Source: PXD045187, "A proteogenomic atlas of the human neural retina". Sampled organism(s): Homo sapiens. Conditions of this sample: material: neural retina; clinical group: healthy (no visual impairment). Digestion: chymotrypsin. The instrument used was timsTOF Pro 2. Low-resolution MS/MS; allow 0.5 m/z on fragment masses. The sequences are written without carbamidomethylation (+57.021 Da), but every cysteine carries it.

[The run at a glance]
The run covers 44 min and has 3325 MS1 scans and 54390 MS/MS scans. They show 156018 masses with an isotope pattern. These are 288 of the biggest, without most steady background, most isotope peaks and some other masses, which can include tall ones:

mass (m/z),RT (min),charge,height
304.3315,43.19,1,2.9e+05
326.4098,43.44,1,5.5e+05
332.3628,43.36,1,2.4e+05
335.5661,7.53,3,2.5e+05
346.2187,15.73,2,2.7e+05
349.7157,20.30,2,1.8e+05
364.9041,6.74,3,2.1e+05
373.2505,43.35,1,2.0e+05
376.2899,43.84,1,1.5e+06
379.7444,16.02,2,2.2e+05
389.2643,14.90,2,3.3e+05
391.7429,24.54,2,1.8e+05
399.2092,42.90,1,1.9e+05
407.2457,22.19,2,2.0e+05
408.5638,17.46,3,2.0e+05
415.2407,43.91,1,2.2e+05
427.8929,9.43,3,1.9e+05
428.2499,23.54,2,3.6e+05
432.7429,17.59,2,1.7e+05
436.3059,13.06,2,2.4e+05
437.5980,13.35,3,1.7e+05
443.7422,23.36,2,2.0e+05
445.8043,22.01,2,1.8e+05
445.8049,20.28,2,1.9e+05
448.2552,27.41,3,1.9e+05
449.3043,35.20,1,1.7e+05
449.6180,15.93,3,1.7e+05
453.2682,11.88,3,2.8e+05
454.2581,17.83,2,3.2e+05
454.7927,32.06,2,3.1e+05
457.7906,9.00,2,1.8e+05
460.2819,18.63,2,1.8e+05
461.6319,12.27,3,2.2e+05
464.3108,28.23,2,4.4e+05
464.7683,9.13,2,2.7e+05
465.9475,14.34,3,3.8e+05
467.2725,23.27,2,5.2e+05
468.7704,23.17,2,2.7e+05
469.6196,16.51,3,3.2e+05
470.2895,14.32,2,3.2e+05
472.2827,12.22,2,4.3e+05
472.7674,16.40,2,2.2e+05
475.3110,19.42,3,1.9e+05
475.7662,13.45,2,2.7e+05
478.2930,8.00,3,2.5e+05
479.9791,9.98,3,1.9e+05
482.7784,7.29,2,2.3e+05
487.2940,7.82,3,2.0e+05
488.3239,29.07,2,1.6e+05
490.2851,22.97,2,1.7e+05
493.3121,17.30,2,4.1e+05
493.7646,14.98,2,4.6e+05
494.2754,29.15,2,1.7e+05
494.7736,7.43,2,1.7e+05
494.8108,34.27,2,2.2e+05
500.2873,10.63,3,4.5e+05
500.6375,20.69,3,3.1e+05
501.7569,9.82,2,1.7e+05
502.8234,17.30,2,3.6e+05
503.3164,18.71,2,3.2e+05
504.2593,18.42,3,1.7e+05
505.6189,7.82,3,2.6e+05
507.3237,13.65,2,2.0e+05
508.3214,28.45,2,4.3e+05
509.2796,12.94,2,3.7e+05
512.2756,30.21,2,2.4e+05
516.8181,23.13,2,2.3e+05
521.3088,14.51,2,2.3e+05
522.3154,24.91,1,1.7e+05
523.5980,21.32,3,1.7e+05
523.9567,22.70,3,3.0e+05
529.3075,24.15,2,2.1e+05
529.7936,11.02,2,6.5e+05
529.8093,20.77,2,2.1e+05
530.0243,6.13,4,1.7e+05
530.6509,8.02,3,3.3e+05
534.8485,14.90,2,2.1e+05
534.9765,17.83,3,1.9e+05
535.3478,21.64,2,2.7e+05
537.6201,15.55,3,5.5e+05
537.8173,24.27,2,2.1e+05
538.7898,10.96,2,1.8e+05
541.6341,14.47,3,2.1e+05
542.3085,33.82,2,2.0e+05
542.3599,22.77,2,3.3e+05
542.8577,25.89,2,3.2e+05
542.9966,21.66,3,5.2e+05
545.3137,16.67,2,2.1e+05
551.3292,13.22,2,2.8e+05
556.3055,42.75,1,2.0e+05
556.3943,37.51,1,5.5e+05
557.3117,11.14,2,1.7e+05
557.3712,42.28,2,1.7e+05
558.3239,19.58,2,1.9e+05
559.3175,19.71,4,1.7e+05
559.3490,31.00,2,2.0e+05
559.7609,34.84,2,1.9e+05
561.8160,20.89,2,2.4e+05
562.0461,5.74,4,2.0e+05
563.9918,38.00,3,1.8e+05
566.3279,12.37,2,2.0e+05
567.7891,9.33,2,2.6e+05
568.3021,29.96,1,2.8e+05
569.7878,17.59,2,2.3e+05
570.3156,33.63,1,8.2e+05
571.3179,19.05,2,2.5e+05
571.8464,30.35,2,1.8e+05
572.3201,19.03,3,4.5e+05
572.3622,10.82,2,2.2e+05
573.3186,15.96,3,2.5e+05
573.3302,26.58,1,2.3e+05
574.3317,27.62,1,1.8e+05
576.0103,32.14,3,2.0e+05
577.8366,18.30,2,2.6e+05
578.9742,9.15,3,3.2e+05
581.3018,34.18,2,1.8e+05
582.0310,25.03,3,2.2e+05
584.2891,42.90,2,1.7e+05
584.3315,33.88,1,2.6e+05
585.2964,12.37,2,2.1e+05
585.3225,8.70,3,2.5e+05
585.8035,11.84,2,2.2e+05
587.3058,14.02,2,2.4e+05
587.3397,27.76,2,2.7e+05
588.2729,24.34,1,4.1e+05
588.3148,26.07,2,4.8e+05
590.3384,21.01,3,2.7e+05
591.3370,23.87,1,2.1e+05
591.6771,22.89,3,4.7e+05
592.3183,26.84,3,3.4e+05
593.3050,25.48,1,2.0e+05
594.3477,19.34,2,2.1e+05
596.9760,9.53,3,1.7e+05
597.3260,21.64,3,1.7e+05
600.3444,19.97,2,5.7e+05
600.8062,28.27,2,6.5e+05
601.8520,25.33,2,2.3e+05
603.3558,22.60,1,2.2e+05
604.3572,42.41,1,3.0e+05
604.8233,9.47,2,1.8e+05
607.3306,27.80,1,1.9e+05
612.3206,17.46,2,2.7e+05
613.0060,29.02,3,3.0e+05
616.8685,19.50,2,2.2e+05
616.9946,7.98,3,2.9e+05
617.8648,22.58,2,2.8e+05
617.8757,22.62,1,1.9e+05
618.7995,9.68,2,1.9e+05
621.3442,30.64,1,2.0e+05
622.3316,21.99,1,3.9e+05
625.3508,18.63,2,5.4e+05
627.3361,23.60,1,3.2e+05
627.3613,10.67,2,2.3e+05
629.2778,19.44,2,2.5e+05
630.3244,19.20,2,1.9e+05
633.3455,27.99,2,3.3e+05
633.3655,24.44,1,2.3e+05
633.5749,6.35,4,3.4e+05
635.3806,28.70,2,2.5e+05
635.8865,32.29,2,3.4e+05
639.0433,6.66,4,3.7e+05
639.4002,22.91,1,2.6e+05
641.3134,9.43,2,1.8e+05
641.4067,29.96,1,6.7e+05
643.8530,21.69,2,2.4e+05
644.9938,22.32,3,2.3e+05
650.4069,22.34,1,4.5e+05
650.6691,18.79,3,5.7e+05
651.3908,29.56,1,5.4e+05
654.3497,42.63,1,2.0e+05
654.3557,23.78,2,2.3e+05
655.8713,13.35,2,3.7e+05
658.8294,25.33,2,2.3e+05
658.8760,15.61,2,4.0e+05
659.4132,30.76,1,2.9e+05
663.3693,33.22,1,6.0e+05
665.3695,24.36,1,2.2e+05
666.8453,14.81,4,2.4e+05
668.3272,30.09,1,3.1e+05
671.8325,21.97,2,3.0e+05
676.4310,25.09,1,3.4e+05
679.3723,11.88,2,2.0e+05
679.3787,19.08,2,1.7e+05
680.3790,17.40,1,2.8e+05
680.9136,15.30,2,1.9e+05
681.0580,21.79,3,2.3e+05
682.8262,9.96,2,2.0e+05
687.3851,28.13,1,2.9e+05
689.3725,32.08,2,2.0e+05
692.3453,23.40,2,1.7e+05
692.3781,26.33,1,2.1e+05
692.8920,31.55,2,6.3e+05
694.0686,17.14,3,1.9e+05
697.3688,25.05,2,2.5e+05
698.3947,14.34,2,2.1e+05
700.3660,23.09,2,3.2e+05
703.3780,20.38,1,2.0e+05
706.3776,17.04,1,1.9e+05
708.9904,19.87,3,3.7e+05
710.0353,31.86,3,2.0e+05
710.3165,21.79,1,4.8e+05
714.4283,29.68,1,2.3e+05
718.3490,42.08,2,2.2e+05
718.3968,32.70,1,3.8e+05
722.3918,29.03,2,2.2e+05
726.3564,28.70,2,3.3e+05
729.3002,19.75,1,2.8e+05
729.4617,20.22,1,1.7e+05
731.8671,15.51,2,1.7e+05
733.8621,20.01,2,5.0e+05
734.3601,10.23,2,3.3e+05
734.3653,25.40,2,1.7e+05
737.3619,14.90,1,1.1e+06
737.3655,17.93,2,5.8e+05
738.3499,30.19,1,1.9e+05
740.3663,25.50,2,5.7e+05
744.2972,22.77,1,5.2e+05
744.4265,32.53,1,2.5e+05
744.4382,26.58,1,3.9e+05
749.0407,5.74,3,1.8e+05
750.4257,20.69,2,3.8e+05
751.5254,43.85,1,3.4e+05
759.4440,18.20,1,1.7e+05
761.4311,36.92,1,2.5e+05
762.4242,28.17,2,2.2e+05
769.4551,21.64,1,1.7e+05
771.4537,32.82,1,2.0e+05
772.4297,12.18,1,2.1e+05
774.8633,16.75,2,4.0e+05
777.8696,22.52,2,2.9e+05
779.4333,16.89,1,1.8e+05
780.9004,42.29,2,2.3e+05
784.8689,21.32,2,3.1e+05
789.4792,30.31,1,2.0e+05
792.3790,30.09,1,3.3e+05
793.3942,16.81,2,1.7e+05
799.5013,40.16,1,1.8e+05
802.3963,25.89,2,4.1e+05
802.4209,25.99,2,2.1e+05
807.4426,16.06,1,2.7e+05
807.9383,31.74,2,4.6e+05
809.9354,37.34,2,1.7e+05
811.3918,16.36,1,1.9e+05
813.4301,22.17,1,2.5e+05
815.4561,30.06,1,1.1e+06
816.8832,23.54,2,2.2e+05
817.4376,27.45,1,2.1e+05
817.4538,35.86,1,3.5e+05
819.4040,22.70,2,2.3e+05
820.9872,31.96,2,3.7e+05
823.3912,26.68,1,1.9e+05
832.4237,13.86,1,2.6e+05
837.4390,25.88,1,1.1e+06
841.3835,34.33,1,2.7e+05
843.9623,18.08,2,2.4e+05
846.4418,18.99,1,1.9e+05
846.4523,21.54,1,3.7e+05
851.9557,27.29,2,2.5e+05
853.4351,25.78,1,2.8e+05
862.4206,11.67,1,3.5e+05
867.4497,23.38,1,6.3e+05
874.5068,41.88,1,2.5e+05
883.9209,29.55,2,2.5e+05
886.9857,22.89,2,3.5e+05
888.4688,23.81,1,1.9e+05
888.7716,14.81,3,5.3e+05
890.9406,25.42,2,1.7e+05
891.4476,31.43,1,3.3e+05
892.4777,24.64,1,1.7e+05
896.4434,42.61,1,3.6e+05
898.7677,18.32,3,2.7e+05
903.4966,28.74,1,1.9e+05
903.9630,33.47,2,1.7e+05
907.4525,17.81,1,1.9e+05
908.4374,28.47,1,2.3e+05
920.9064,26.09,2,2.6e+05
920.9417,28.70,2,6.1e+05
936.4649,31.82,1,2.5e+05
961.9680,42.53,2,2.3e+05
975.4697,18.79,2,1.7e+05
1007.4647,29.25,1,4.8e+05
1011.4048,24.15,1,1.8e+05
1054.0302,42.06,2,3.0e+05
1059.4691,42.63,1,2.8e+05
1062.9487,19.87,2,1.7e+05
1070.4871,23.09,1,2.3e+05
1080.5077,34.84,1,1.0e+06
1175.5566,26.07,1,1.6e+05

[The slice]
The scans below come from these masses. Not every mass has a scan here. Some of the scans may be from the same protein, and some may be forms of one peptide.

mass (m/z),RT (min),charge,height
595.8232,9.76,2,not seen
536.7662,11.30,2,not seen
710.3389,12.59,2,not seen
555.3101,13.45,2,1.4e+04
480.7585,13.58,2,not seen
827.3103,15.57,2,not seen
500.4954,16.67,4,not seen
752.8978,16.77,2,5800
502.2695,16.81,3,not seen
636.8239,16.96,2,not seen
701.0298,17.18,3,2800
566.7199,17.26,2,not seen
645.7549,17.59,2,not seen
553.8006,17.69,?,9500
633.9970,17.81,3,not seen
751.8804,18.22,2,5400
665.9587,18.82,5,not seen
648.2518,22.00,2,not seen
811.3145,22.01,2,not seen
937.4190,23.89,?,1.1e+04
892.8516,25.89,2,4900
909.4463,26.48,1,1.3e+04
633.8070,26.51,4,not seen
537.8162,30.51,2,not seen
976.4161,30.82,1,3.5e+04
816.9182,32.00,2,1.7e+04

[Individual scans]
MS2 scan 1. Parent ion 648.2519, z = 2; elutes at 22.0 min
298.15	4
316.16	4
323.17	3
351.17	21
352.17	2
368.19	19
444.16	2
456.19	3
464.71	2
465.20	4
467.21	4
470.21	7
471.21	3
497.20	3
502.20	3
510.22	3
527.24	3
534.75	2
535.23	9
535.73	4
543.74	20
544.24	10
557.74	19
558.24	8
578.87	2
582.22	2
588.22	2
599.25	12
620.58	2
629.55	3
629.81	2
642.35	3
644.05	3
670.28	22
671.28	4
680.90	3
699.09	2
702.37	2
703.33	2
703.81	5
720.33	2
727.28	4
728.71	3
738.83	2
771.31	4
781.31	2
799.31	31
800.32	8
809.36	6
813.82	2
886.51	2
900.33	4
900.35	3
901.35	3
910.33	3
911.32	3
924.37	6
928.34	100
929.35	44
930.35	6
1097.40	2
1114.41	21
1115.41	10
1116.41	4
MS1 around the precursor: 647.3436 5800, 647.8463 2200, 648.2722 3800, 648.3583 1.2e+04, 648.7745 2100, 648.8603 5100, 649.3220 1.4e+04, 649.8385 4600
Matched peaks: y2 368.19, y3 497.20, b4 470.21, b5 599.25, b6 670.28, b7 799.31, b8 928.34, b9 1114.41, b9^2+ 557.74, y2-NH3 351.17, b3-NH3 316.16, b5-NH3 582.22, b7-H2O 781.31, b8-H2O 910.33, b8-NH3 911.32, b9-NH3 1097.40, a7 771.31, a8 900.33, y2-NH3 iso1 352.17, b6 iso1 671.28, b7 iso1 800.32, b8 iso1 929.35, b9 iso1 1115.41
Putative peptide: SNMHEAEEWY 0.99
Protein: Glial fibrillary acidic protein (GFAP, P14136)

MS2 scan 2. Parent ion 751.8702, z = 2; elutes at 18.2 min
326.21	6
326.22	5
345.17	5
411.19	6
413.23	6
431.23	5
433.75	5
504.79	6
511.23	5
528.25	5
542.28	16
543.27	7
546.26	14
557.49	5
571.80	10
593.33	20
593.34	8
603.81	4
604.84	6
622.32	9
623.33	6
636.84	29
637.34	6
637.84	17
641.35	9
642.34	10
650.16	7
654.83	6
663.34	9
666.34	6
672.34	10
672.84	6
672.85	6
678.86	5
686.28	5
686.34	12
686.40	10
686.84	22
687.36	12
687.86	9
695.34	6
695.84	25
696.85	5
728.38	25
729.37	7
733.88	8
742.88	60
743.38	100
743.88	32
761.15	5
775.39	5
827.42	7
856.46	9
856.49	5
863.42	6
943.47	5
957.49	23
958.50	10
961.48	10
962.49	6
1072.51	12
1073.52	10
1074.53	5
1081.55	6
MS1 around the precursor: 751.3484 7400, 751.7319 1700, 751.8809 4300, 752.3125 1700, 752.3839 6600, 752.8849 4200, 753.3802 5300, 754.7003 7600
Matched peaks: y3 326.21, y5 542.28, y6 641.35, y7 728.38, y8 856.46, y9 957.49, y10 1072.51, y11^2+ 593.33, y12^2+ 636.84, b4 431.23, b5 546.26, b7 775.39, b9 961.48, b13^2+ 686.34, b4-H2O 413.23, b5-H2O 528.25, b9-H2O 943.47, precursor-H2O^2+ 742.88, y5 iso1 543.27, y7 iso1 729.37, y9 iso1 958.50, b9 iso1 962.49, y10 iso1 1073.52
Putative peptide: ETSLDTKSVSEGHL 0.99
Protein: Glial fibrillary acidic protein (GFAP, P14136)

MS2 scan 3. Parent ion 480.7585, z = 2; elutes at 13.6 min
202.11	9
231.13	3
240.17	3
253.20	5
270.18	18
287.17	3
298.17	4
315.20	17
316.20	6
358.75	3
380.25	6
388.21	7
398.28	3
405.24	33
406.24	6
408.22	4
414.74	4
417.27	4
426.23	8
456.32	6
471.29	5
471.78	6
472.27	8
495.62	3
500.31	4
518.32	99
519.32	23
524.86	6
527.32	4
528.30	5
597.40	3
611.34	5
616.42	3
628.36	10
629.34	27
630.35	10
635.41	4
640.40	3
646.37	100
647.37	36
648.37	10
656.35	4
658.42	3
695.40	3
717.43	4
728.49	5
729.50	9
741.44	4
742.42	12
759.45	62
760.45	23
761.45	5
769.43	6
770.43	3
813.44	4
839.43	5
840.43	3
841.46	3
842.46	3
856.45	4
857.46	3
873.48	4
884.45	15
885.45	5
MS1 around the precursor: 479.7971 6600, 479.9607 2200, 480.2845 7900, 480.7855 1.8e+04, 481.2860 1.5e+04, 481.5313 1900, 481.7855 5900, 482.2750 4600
Matched peaks: y3 405.24, y4 518.32, y5 646.37, y6 759.45, y7 873.48, b2 202.11, b3 315.20, y2-H2O 231.13, y3-NH3 388.21, y4-H2O 500.31, y5-H2O 628.36, y5-NH3 629.34, y6-H2O 741.44, y6-NH3 742.42, y7-NH3 856.45, b3-NH3 298.17, b4-NH3 426.23, b6-NH3 695.40, a3 287.17, a5 528.30, a7 813.44, y3 iso1 406.24, y4 iso1 519.32, y5-NH3 iso1 630.35, y5 iso1 647.37, y6 iso1 760.45
Putative peptide: SNLQIRET 0.99
Protein: Glial fibrillary acidic protein (GFAP, P14136)

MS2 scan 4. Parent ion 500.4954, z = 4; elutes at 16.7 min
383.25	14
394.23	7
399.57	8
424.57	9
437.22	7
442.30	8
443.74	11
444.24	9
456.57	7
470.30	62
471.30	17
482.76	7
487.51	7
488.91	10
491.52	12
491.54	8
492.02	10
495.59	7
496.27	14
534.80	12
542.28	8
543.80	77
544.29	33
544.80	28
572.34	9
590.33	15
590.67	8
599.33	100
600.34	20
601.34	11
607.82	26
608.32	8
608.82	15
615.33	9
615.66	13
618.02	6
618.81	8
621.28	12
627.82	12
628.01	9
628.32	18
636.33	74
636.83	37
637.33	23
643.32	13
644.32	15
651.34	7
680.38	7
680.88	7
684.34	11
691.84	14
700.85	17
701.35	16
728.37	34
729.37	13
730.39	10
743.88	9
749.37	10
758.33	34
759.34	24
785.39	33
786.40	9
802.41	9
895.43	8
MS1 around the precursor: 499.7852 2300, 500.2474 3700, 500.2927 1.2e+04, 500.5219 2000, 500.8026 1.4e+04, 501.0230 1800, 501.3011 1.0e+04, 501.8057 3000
Matched peaks: y3 383.25, y5 643.32, y6 758.33, y9^2+ 543.80, y10^2+ 607.82, y11^2+ 636.33, y12^2+ 700.85, b4 470.30, b5 599.33, b6 728.37, b7 785.39, b11^2+ 621.28, b8-H2O 895.43, a4 442.30, b4 iso1 471.30, b5 iso1 600.34, b6 iso1 729.37, b7 iso1 786.40
Putative peptide: ARLEEEGQSLKDEMARH 0.99
Protein: Glial fibrillary acidic protein (GFAP, P14136)

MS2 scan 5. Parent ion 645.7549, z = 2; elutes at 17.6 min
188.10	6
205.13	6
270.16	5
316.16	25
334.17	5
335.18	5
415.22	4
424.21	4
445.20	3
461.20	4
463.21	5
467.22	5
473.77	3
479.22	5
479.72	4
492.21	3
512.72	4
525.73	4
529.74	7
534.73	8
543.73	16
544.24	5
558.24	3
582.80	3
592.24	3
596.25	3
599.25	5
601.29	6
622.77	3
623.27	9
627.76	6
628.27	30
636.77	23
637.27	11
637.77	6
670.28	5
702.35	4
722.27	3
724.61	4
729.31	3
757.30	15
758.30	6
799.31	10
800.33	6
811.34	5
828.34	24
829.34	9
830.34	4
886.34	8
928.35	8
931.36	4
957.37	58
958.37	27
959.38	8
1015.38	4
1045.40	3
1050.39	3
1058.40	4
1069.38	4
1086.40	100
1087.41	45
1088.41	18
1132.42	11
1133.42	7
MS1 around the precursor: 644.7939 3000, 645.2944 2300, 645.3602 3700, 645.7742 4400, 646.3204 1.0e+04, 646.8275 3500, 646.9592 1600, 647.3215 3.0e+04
Matched peaks: y1 205.13, y2 334.17, y3 463.21, y7 931.36, y8 1045.40, y9 1132.42, b6 628.27, b7 757.30, b8 828.34, b9 957.37, b10 1086.40, b10^2+ 543.73, y1-NH3 188.10, y2-H2O 316.16, y3-H2O 445.20, b8-NH3 811.34, b10-NH3 1069.38, b10-H2O^2+ 534.73, a7 729.31, a10 1058.40, precursor-H2O^2+ 636.77, b7 iso1 758.30, b8 iso1 829.34, b9 iso1 958.37, b10 iso1 1087.41, y9 iso1 1133.42
Putative peptide: ASSNMHEAEEW 0.99
Protein: Glial fibrillary acidic protein (GFAP, P14136)

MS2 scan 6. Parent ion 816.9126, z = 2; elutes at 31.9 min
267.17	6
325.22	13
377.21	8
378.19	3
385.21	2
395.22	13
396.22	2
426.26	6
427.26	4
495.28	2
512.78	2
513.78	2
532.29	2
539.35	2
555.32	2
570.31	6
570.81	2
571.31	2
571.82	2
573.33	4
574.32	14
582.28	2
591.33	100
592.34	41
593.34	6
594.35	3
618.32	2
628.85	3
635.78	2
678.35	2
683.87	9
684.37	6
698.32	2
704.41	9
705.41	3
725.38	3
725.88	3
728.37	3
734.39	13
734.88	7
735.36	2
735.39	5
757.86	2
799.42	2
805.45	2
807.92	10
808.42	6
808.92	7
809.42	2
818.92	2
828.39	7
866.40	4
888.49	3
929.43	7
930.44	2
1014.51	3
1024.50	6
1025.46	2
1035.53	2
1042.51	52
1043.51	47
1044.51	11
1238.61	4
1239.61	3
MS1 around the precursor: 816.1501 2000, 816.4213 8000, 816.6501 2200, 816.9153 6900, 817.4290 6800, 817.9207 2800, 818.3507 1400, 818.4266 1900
Matched peaks: y2 267.17, y3 395.22, y5 591.33, y6 704.41, y7 805.45, b7 828.39, b8 929.43, b9 1042.51, b11 1238.61, b12^2+ 683.87, b13^2+ 734.39, y3-H2O 377.21, y5-H2O 573.33, y5-NH3 574.32, b6-NH3 698.32, b9-H2O 1024.50, a9 1014.51, precursor-H2O^2+ 807.92, y3 iso1 396.22, y5 iso1 592.34, y6 iso1 705.41, b8 iso1 930.44, b11 iso1 1239.61
Putative peptide: EGEENRITIPVQTF 0.99
Protein: Glial fibrillary acidic protein (GFAP, P14136)

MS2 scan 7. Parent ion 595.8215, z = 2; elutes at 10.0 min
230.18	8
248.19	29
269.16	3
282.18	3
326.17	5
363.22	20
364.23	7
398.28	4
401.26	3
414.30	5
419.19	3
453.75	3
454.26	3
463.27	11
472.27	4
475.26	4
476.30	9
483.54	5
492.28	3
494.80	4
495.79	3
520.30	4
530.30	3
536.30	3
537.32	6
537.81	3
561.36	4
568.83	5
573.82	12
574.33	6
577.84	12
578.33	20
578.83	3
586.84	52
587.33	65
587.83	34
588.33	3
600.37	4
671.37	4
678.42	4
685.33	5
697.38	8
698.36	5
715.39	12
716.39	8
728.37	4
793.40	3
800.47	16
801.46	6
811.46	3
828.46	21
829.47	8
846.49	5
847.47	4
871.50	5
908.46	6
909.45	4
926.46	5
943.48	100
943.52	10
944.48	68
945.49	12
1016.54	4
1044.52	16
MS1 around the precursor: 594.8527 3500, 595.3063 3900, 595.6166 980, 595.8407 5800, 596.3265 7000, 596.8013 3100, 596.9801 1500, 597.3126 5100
Matched peaks: y2 248.19, y3 363.22, y4 476.30, y5^2+ 282.18, y7 793.40, y8^2+ 475.26, b3 398.28, b6 715.39, b7 828.46, b8 943.48, b9 1044.52, y2-H2O 230.18, b6-H2O 697.38, b7-NH3 811.46, b8-NH3 926.46, a5 600.37, a7 800.47, a9 1016.54, precursor-H2O^2+ 586.84, b7 iso1 829.47
Putative peptide: QIRETSLDTK 0.99
Protein: Glial fibrillary acidic protein (GFAP, P14136)

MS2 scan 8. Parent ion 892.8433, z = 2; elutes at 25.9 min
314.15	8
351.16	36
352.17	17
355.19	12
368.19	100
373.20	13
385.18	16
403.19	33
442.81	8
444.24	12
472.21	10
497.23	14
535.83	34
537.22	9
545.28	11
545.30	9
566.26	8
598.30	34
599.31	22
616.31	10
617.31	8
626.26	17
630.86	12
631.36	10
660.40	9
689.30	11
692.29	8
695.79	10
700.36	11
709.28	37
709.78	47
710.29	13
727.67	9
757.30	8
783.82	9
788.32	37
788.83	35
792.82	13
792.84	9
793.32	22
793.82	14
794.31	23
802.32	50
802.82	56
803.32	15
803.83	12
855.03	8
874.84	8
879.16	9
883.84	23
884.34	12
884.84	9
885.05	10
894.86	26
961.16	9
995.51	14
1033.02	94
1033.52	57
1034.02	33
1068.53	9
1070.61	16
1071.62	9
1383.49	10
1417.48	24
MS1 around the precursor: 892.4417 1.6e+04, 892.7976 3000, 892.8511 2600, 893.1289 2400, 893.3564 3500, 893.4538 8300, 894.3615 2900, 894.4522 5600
Compared with scan 1, this peptide measures about 489.18 Da heavier. The peaks in common include that scan's y2 and y3. Moved by the same mass, divided by the ion's charge: that scan's b8 to 1417.48 (b13 here), b9^2+ to 802.32 (b14^2+ here).
Matched peaks: y2 368.19, y3 497.23, y4 626.26, y13^2+ 792.82, b4 403.19, b13 1417.48, b13^2+ 709.28, b14^2+ 802.32, b3-H2O 314.15, b4-H2O 385.18, b5-H2O 472.21, precursor-H2O^2+ 883.84
Putative peptide: EAMASSNMHEAEEWY 0.99
Protein: Glial fibrillary acidic protein (GFAP, P14136)

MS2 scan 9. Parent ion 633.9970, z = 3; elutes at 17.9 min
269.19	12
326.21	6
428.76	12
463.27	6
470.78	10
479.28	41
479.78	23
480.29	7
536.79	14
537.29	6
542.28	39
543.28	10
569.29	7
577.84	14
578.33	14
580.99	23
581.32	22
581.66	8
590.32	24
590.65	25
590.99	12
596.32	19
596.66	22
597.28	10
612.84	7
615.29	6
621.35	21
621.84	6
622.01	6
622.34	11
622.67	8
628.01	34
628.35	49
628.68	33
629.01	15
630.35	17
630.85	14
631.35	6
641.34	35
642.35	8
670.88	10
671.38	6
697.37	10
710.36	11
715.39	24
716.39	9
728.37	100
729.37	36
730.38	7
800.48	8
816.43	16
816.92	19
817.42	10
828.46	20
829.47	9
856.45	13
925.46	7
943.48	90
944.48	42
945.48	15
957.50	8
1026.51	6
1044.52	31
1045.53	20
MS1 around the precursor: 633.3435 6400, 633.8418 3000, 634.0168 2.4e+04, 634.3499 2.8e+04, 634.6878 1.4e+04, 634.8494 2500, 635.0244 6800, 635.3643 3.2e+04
Compared with scan 2, the neutral mass is about 397.24 Da heavier. Shared peaks include scan 2's y3, y5, y6, y7, y8 and y9. Moved by the same mass: that scan's b4 to 828.46 (b7 here), b5 to 943.48 (b8 here).
Matched peaks: y2 269.19, y3 326.21, y5 542.28, y6 641.34, y7 728.37, y8 856.45, y8^2+ 428.76, y9 957.50, y9^2+ 479.28, y10^2+ 536.79, b6 715.39, b7 828.46, b8 943.48, b9 1044.52, b11^2+ 630.35, b15^2+ 816.43, y7-H2O 710.36, b6-H2O 697.37, b8-H2O 925.46, b8-H2O^2+ 463.27, b9-H2O 1026.51, b10-H2O^2+ 577.84, b11-H2O^2+ 621.35, b12-H2O^2+ 670.88, a7 800.48, precursor-H2O^3+ 628.01, y5 iso1 543.28, y6 iso1 642.35, b6 iso1 716.39, y7 iso1 729.37, b7 iso1 829.47, b8 iso1 944.48, b9 iso1 1045.53
Putative peptide: QIRETSLDTKSVSEGHL 0.99
Protein: Glial fibrillary acidic protein (GFAP, P14136)

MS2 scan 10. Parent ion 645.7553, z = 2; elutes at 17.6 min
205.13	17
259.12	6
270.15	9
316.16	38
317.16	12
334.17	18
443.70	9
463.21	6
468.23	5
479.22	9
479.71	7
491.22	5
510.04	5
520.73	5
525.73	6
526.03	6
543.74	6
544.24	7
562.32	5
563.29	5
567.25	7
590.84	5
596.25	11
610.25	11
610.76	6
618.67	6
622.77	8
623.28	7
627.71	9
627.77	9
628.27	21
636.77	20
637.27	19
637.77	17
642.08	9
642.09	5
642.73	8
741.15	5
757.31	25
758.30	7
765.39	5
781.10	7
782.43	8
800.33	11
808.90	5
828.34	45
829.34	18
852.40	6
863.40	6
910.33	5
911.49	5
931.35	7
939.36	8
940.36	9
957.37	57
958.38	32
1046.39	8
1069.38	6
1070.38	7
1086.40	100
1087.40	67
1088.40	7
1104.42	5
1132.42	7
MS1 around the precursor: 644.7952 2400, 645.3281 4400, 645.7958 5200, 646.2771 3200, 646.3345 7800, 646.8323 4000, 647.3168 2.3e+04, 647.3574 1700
Same precursor as scan 5 and at about the same time. The peaks in common include scan 5's b8, b9, b10, y1, y2, y3, y7 and y9.
Matched peaks: y1 205.13, y2 334.17, y3 463.21, y6 800.33, y7 931.35, y9 1132.42, b5 491.22, b6 628.27, b7 757.31, b8 828.34, b9 957.37, b9^2+ 479.22, b10 1086.40, y2-H2O 316.16, b9-H2O 939.36, b9-NH3 940.36, b10-NH3 1069.38, b6-H2O or y10^2+ 610.25, precursor-H2O^2+ 636.77, b7 iso1 758.30, b8 iso1 829.34, b9 iso1 958.38, b10 iso1 1087.40
Putative peptide: ASSNMHEAEEW 0.99
Protein: Glial fibrillary acidic protein (GFAP, P14136)

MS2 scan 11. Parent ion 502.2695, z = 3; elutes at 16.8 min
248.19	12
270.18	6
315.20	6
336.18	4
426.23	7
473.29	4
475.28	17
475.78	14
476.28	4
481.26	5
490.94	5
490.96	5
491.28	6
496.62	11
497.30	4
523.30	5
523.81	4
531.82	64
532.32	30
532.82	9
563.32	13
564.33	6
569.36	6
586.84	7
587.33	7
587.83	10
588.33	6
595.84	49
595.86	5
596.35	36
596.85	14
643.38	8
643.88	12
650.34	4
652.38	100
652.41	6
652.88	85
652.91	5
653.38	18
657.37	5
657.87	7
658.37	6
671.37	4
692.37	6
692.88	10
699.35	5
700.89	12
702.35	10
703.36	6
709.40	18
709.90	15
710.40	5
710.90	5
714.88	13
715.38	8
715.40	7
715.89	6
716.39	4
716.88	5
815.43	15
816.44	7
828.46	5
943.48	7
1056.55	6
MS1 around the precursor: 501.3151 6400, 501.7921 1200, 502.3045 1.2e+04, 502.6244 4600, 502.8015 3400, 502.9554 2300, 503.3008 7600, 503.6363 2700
Matched peaks: y2 248.19, y5 563.32, y8^2+ 475.28, y9^2+ 531.82, y10^2+ 595.84, y11^2+ 652.38, y12^2+ 709.40, b3 315.20, b4-NH3 426.23, precursor-H2O^3+ 496.62, y5 iso1 564.33
Putative peptide: SNLQIRETSLDTK 0.99
Protein: Glial fibrillary acidic protein (GFAP, P14136)

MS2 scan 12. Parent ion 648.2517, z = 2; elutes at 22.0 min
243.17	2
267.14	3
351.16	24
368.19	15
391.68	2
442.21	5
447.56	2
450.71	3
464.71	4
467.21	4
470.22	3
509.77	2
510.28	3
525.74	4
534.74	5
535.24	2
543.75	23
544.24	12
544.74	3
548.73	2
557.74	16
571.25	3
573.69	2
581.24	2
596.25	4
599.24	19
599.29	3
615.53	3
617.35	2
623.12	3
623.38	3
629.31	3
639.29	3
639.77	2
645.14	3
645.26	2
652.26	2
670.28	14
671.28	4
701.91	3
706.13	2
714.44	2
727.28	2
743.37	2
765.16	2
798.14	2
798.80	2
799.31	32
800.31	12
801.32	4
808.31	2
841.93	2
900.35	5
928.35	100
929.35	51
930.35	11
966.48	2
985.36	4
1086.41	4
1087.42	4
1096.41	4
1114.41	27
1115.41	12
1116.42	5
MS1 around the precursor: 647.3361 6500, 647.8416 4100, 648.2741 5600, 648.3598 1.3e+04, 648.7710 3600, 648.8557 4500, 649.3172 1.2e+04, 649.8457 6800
Same precursor as scan 1 and at about the same time. The peaks in common include that scan's b4, b5, b6, b7, b8, b9, b9^2+ and y2.
Matched peaks: y2 368.19, b4 470.22, b5 599.24, b6 670.28, b7 799.31, b8 928.35, b9 1114.41, b9^2+ 557.74, y2-NH3 351.16, y6-H2O 808.31, b5-H2O 581.24, b6-H2O 652.26, b9-H2O 1096.41, a4 442.21, a5 571.25, a8 900.35, a9 1086.41, precursor-H2O^2+ 639.29, b6 iso1 671.28, b7 iso1 800.31, b8 iso1 929.35, b9 iso1 1115.41
Putative peptide: SNMHEAEEWY 0.99
Protein: Glial fibrillary acidic protein (GFAP, P14136)

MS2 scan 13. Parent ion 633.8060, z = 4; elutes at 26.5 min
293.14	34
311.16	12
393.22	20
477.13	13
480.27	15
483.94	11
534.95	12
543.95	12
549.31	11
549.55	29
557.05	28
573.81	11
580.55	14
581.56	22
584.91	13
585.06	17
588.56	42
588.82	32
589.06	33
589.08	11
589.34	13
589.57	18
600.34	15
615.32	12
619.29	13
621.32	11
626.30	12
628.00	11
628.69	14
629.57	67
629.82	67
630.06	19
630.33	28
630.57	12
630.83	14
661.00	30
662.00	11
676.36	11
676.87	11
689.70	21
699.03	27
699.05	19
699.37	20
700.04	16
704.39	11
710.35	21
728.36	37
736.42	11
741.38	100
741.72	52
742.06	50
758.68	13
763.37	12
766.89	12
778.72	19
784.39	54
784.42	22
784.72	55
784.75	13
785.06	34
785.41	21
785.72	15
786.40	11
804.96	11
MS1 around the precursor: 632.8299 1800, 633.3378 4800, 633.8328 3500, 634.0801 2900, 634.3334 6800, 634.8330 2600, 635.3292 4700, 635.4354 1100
Matched peaks: y2 311.16, y9^2+ 589.06, y12^2+ 766.89, b6 728.36, b11^2+ 621.32, b19^3+ 741.72, b20^3+ 784.72, y11^2+ or b6-H2O 710.35, precursor-H2O^4+ 629.57
Putative peptide: ARLEEEGQSLKDEMARHLQEY 0.99
Protein: Glial fibrillary acidic protein (GFAP, P14136)

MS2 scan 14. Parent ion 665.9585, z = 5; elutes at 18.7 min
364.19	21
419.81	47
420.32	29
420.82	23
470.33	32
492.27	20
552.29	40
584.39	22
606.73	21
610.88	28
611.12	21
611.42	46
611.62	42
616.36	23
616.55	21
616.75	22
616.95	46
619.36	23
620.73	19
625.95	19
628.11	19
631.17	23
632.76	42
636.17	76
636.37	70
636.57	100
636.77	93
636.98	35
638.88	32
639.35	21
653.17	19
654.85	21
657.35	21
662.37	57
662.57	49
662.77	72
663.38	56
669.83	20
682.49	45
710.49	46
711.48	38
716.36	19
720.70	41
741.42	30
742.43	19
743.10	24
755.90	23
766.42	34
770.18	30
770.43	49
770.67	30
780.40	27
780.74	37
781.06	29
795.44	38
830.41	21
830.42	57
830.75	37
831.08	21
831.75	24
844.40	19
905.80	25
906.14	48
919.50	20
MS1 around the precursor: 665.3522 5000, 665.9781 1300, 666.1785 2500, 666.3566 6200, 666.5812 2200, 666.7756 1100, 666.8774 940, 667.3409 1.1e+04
Matched peaks: y3 364.19, y4 492.27, y18^3+ 720.70, y21^3+ 830.42, y23^3+ 906.14, b5 611.42, b6 710.49, b7^2+ 419.81, b8^2+ 470.33, b10^2+ 584.39, precursor-H2O^5+ 662.37
Putative peptide: KRNIVVKTVEMRDGEVIKESKQEHKDVM 0.90
Protein: Glial fibrillary acidic protein (GFAP, P14136)

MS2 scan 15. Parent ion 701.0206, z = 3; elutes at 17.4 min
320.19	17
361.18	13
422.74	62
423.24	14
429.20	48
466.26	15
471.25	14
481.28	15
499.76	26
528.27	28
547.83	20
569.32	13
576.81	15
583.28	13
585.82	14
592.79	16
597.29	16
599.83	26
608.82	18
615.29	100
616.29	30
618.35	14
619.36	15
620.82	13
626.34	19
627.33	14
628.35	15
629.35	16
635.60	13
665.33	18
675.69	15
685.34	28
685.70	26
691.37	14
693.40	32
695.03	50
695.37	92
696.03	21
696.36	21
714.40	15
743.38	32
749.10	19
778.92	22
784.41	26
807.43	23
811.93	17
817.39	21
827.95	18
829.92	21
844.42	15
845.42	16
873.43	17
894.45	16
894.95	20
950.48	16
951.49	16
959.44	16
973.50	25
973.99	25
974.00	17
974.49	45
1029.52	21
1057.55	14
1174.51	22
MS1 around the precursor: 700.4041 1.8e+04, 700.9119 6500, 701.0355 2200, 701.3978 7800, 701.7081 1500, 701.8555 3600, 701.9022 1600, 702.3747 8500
Relative to scan 11, the neutral mass is about 596.25 Da heavier. Shifted by that mass, divided by the ion's charge: that scan's y2 to 844.42 (y8 here), y9^2+ to 829.92 (y15^2+ here), y11^2+ to 950.48 (y17^2+ here).
Matched peaks: y4 429.20, y5 528.27, y6 615.29, y7 743.38, y8 844.42, y8^2+ 422.74, y9 959.44, y15^2+ 829.92, y17^2+ 950.48, b9 1029.52, b11^2+ 629.35, b18^2+ 973.50, y6-H2O 597.29, precursor-H2O^3+ 695.03, y6 iso1 616.29
Putative peptide: SNLQIRETSLDTKSVSEGH 0.99
Protein: Glial fibrillary acidic protein (GFAP, P14136)

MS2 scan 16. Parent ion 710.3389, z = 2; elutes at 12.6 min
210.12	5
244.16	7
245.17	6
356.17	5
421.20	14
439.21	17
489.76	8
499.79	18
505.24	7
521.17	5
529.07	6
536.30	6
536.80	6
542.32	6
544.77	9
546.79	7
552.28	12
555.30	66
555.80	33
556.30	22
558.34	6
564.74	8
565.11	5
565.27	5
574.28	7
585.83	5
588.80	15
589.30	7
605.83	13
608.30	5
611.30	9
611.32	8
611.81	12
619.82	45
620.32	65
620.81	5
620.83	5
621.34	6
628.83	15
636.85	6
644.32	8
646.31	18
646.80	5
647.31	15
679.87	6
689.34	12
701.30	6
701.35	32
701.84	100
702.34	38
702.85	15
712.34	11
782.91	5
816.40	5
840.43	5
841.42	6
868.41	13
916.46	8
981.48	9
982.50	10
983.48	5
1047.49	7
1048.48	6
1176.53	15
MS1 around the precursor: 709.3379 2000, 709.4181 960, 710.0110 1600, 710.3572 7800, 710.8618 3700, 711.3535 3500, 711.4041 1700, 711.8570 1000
Matched peaks: y3 439.21, y4 552.28, y5 689.34, y7 916.46, y8 1047.49, y9 1176.53, y9^2+ 588.80, y10^2+ 646.31, b2 244.16, b7 868.41, b8 981.48, b9^2+ 555.30, b10^2+ 619.82, y3-H2O 421.20, b3-NH3 356.17, b5-NH3 558.34, a7 840.43, precursor-H2O^2+ 701.35
Putative peptide: KDEMARHLQEY 0.99
Protein: Glial fibrillary acidic protein (GFAP, P14136)

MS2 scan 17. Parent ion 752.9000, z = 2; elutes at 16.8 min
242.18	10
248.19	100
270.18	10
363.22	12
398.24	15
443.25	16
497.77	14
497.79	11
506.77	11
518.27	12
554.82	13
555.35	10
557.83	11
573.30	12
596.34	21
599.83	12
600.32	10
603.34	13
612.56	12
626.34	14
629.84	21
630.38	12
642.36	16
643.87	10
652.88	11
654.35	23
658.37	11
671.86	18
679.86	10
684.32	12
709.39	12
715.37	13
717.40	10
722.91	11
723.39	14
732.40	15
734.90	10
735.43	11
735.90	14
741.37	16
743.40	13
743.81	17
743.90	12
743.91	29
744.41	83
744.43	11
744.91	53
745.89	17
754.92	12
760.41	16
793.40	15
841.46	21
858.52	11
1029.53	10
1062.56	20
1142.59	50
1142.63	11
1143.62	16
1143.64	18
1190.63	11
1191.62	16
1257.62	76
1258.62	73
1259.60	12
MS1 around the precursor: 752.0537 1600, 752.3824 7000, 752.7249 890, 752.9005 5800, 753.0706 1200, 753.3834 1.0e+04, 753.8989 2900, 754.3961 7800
Compared with scan 7, this peptide measures about 314.16 Da heavier. Shared peaks include that scan's y2, y3 and y7. Shifted by that mass: that scan's b6 to 1029.53 (b9 here), b7 to 1142.59 (b10 here), b8 to 1257.62 (b11 here).
Matched peaks: y2 248.19, y3 363.22, y7 793.40, y9 1062.56, y10 1190.63, y12^2+ 709.39, b4 443.25, b7 841.46, b9 1029.53, b10 1142.59, b11 1257.62, precursor-H2O^2+ 743.91, b11 iso1 1258.62
Putative peptide: SNLQIRETSLDTK 0.99
Protein: Glial fibrillary acidic protein (GFAP, P14136)

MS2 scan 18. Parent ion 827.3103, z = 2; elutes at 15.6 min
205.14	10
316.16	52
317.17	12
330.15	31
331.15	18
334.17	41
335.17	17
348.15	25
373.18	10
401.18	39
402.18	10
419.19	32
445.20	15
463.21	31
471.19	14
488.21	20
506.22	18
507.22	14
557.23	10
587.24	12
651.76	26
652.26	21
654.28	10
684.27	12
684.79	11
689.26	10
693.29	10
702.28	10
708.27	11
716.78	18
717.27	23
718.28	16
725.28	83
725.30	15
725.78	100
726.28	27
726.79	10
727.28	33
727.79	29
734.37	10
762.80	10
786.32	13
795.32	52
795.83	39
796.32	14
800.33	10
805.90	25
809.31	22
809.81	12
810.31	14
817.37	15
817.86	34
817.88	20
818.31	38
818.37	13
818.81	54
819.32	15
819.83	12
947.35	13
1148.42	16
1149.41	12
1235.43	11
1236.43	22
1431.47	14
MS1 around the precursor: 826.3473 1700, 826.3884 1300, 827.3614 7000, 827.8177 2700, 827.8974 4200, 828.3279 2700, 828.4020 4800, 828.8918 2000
Against scan 10, this peptide measures about 363.11 Da heavier. Shared peaks include scan 10's y1, y2, y3 and y6.
Matched peaks: y1 205.14, y2 334.17, y3 463.21, y6 800.33, y7 947.35, y9 1148.42, y10 1235.43, y12^2+ 727.28, y13^2+ 762.80, b3 348.15, b4 419.19, b5 506.22, b13^2+ 725.28, y2-H2O 316.16, y3-H2O 445.20, b3-H2O 330.15, b4-H2O 401.18, b5-H2O 488.21, b7-H2O 689.26, b13-H2O 1431.47, precursor-H2O^2+ 818.31, b4-H2O iso1 402.18, y9 iso1 1149.41
Putative peptide: EAM[+15.9949]ASSNM[+15.9949]HEAEEW 0.99
Protein: Glial fibrillary acidic protein (GFAP, P14136)

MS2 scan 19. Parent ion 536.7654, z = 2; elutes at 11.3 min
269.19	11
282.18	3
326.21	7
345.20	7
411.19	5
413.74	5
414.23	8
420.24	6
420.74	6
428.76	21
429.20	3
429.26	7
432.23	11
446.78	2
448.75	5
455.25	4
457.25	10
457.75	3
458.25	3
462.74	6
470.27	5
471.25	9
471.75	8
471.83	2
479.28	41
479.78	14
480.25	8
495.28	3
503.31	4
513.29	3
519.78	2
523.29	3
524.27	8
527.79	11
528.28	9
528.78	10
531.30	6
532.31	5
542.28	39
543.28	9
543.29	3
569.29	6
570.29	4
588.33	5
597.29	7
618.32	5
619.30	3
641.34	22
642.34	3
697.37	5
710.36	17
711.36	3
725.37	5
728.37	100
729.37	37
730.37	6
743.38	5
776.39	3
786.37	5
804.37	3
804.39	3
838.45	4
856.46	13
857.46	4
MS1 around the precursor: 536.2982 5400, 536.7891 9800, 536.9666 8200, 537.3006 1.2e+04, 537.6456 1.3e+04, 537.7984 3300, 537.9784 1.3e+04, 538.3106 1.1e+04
Against scan 2, this peptide measures about 430.21 Da lighter. Shared peaks include that scan's y3, y5, y6, y7 and y8. Shifted by that mass, divided by the ion's charge: scan 2's b7 to 345.20 (b3 here), b9 to 531.30 (b5 here), b13^2+ to 471.25 (b9^2+ here).
Matched peaks: y2 269.19, y3 326.21, y4 455.25, y5 542.28, y6 641.34, y7 728.37, y8 856.46, y8^2+ 428.76, y9^2+ 479.28, b3 345.20, b4 432.23, b5 531.30, b6 618.32, b8 804.37, b9^2+ 471.25, y5-H2O 524.27, y7-H2O 710.36, y8-H2O 838.45, b4-H2O 414.23, b5-H2O 513.29, b8-H2O 786.37, a5 503.31, precursor-H2O^2+ 527.79, y5 iso1 543.28, y6 iso1 642.34, y7-H2O iso1 711.36, y7 iso1 729.37, y8 iso1 857.46
Putative peptide: DTKSVSEGHL 0.99
Protein: Glial fibrillary acidic protein (GFAP, P14136)

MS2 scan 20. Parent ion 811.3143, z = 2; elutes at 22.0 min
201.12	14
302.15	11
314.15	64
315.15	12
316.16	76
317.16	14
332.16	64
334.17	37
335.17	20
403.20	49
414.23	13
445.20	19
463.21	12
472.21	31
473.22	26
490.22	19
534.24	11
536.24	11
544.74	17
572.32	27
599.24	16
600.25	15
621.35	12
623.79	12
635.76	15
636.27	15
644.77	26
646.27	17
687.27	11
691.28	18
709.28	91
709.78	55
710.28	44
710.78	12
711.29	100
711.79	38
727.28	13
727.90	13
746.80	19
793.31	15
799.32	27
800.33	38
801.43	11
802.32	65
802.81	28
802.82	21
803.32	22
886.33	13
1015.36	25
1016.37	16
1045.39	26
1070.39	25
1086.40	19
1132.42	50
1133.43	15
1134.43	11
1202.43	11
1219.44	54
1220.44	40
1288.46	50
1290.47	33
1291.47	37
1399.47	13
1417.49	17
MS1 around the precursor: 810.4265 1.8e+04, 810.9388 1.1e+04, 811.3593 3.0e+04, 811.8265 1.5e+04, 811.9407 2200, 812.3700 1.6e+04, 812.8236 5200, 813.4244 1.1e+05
Compared with scan 18, this peptide measures about 31.99 Da lighter. The peaks in common include scan 18's y2, y3 and y6. Shifted by that mass, divided by the ion's charge: scan 18's b13^2+ to 709.28, y12^2+ to 711.29, y13^2+ to 746.80.
Matched peaks: y2 334.17, y3 463.21, y4 534.24, y6 800.33, y8 1045.39, y9 1132.42, y10 1219.44, y11 1290.47, y12^2+ 711.29, y13^2+ 746.80, b2 201.12, b3 332.16, b4 403.20, b5 490.22, b7 691.28, b10^2+ 544.74, b12 1288.46, b12^2+ 644.77, b13 1417.49, b13^2+ 709.28, y2-H2O 316.16, y3-H2O 445.20, y10-NH3 1202.43, b3-H2O 314.15, b5-H2O 472.21, b10-H2O 1070.39, b13-H2O 1399.47, precursor-H2O^2+ 802.32, y6 iso1 801.43, y9 iso1 1133.43, y10 iso1 1220.44
Putative peptide: EAMASSNMHEAEEW 0.99
Protein: Glial fibrillary acidic protein (GFAP, P14136)

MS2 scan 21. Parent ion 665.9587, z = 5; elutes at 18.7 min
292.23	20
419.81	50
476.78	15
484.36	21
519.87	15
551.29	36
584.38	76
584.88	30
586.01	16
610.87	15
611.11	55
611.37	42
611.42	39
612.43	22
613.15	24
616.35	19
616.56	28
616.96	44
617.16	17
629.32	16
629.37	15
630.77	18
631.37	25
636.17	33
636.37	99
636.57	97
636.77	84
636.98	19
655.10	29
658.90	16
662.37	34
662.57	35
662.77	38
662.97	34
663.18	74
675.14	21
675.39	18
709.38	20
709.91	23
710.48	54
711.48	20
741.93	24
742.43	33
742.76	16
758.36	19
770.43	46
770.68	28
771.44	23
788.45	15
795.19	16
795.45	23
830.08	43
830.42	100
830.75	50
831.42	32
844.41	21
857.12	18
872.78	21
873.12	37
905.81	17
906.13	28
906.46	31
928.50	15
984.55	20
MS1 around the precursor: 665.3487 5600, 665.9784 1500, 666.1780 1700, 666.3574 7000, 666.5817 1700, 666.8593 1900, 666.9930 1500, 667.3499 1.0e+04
Same precursor as scan 14 and at about the same time. Recurring here: that scan's b5, b6, b7^2+, b10^2+, y21^3+ and y23^3+.
Matched peaks: y5 629.32, y6 758.36, y21^3+ 830.42, y22^3+ 873.12, y23^3+ 906.13, b5 611.37, b6 710.48, b7^2+ 419.81, b9^2+ 519.87, b10^2+ 584.38, b17^2+ 984.55, precursor-H2O^5+ 662.57, b6 iso1 711.48
Putative peptide: KRNIVVKTVEMRDGEVIKESKQEHKDVM 0.90
Protein: Glial fibrillary acidic protein (GFAP, P14136)

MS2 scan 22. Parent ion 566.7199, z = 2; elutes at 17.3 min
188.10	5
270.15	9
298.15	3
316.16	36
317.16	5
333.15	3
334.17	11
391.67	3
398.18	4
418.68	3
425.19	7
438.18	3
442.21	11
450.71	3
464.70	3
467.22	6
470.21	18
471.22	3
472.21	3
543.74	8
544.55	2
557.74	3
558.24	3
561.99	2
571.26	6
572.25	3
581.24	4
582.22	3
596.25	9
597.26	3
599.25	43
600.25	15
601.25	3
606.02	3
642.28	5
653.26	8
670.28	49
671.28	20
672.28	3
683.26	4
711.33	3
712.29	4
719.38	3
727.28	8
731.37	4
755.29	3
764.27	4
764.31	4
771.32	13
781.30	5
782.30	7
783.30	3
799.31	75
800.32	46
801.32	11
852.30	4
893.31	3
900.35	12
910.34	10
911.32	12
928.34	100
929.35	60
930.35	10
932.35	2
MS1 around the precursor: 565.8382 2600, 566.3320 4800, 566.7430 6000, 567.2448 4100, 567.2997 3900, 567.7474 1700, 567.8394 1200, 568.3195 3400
Compared with scan 5, the neutral mass is about 158.07 Da lighter. Shared peaks include that scan's y2. Moved by the same mass: that scan's b6 to 470.21 (b4 here), b7 to 599.25 (b5 here), b8 to 670.28 (b6 here), b9 to 799.31 (b7 here), b10 to 928.34 (b8 here).
Matched peaks: y2 334.17, y6 800.32, b3 333.15, b4 470.21, b5 599.25, b6 670.28, b7 799.31, b8 928.34, b3-NH3 316.16, b5-H2O 581.24, b6-NH3 653.26, b7-H2O 781.30, b8-H2O 910.34, b8-NH3 911.32, a4 442.21, a5 571.26, a6 642.28, a7 771.32, a8 900.35, precursor-H2O^2+ 557.74, b4 iso1 471.22, b5 iso1 600.25, b6 iso1 671.28, y6 iso1 801.32, b8 iso1 929.35
Putative peptide: SNMHEAEEW 0.99
Protein: Glial fibrillary acidic protein (GFAP, P14136)

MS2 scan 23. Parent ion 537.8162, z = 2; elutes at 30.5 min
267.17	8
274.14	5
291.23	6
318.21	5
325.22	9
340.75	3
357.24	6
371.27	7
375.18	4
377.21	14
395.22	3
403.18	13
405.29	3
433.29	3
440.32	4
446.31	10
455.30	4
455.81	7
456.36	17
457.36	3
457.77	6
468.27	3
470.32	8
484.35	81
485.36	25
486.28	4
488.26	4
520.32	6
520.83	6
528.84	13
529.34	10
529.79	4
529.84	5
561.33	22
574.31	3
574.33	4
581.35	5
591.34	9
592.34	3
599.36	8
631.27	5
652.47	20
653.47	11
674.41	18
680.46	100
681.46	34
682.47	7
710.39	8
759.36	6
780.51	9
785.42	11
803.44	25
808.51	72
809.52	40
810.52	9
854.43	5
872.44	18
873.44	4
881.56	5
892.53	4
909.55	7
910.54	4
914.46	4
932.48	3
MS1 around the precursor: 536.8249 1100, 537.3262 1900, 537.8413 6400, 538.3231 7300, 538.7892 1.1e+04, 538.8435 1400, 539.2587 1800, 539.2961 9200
Against scan 6, this peptide measures about 558.19 Da lighter. The peaks in common include scan 6's y2, y3 and y5. Shifted by that mass: that scan's b8 to 371.27 (b3 here), b9 to 484.35 (b4 here), b11 to 680.46 (b6 here).
Matched peaks: y2 267.17, y3 395.22, y5 591.34, b3 371.27, b4 484.35, b5 581.35, b6 680.46, b7 808.51, b8 909.55, y3-H2O 377.21, y5-NH3 574.33, b8-NH3 892.53, a4 456.36, a6 652.47, a7 780.51, a8 881.56, precursor-H2O^2+ 528.84, b4 iso1 485.36, y5 iso1 592.34, b6 iso1 681.46, b7 iso1 809.52, b8 iso1 910.54
Putative peptide: RITIPVQTF 0.99
Protein: Glial fibrillary acidic protein (GFAP, P14136)

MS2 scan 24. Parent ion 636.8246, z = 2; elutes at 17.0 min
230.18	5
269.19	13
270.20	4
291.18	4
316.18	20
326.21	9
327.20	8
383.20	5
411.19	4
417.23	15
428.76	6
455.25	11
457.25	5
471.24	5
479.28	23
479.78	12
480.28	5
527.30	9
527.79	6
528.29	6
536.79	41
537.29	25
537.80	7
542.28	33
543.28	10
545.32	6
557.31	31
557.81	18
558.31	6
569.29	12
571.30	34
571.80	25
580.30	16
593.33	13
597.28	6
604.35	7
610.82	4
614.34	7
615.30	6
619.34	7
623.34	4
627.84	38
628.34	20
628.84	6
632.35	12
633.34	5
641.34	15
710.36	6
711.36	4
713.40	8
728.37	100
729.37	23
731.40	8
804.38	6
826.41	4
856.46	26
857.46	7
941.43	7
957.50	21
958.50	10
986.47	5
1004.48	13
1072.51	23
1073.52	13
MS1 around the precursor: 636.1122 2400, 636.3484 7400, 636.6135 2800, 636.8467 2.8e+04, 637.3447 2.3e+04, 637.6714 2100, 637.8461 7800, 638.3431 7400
Against scan 19, this peptide measures about 200.12 Da heavier. The peaks in common include scan 19's y3, y4, y5, y6, y7, y8, y8^2+ and y9^2+. Shifted by that mass, divided by the ion's charge: scan 19's b3 to 545.32 (b5 here), b4 to 632.35 (b6 here), b5 to 731.40 (b7 here), b8 to 1004.48 (b10 here), b9^2+ to 571.30 (b11^2+ here).
Matched peaks: y2 269.19, y3 326.21, y4 455.25, y5 542.28, y6 641.34, y7 728.37, y8 856.46, y8^2+ 428.76, y9 957.50, y9^2+ 479.28, y10 1072.51, y10^2+ 536.79, y11^2+ 593.33, b3 316.18, b4 417.23, b5 545.32, b6 632.35, b7 731.40, b10 1004.48, b11^2+ 571.30, y6-H2O 623.34, y7-H2O 710.36, b5-H2O 527.30, b6-H2O 614.34, b7-H2O 713.40, b10-H2O 986.47, a6 604.35, precursor-H2O^2+ 627.84, y5 iso1 543.28, b6 iso1 633.34, y7 iso1 729.37, y8 iso1 857.46, y9 iso1 958.50, y10 iso1 1073.52
Putative peptide: SLDTKSVSEGHL 0.99
Protein: Glial fibrillary acidic protein (GFAP, P14136)

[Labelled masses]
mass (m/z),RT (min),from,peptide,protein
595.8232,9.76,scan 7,QIRETSLDTK,GFAP
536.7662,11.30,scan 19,DTKSVSEGHL,GFAP
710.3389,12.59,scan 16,KDEMARHLQEY,GFAP
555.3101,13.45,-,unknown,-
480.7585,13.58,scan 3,SNLQIRET,GFAP
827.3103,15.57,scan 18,EAM[+15.9949]ASSNM[+15.9949]HEAEEW,GFAP
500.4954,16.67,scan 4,ARLEEEGQSLKDEMARH,GFAP
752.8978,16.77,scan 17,SNLQIRETSLDTK,GFAP
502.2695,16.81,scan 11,SNLQIRETSLDTK,GFAP
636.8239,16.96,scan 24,SLDTKSVSEGHL,GFAP
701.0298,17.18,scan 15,SNLQIRETSLDTKSVSEGH,GFAP
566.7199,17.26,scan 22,SNMHEAEEW,GFAP
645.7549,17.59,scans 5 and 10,ASSNMHEAEEW,GFAP
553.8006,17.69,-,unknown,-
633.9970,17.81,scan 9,QIRETSLDTKSVSEGHL,GFAP
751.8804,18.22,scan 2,ETSLDTKSVSEGHL,GFAP
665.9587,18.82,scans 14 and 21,KRNIVVKTVEMRDGEVIKESKQEHKDVM,GFAP
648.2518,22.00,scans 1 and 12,SNMHEAEEWY,GFAP
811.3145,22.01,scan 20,EAMASSNMHEAEEW,GFAP
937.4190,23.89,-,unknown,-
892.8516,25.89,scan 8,EAMASSNMHEAEEWY,GFAP
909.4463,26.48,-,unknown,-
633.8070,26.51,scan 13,ARLEEEGQSLKDEMARHLQEY,GFAP
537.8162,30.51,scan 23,RITIPVQTF,GFAP
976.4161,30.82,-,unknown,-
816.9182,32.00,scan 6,EGEENRITIPVQTF,GFAP

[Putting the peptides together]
- Scans 1, 2, 3, 4, 5, 6, 7, 8, 9, 10, 11, 12, 13, 14, 15, 16, 17, 18, 19, 20, 21, 22, 23 and 24: 19 peptides of Glial fibrillary acidic protein (GFAP, P14136). These scans cover residues 243-257, 329-349 and 371-432 of its 432 residues.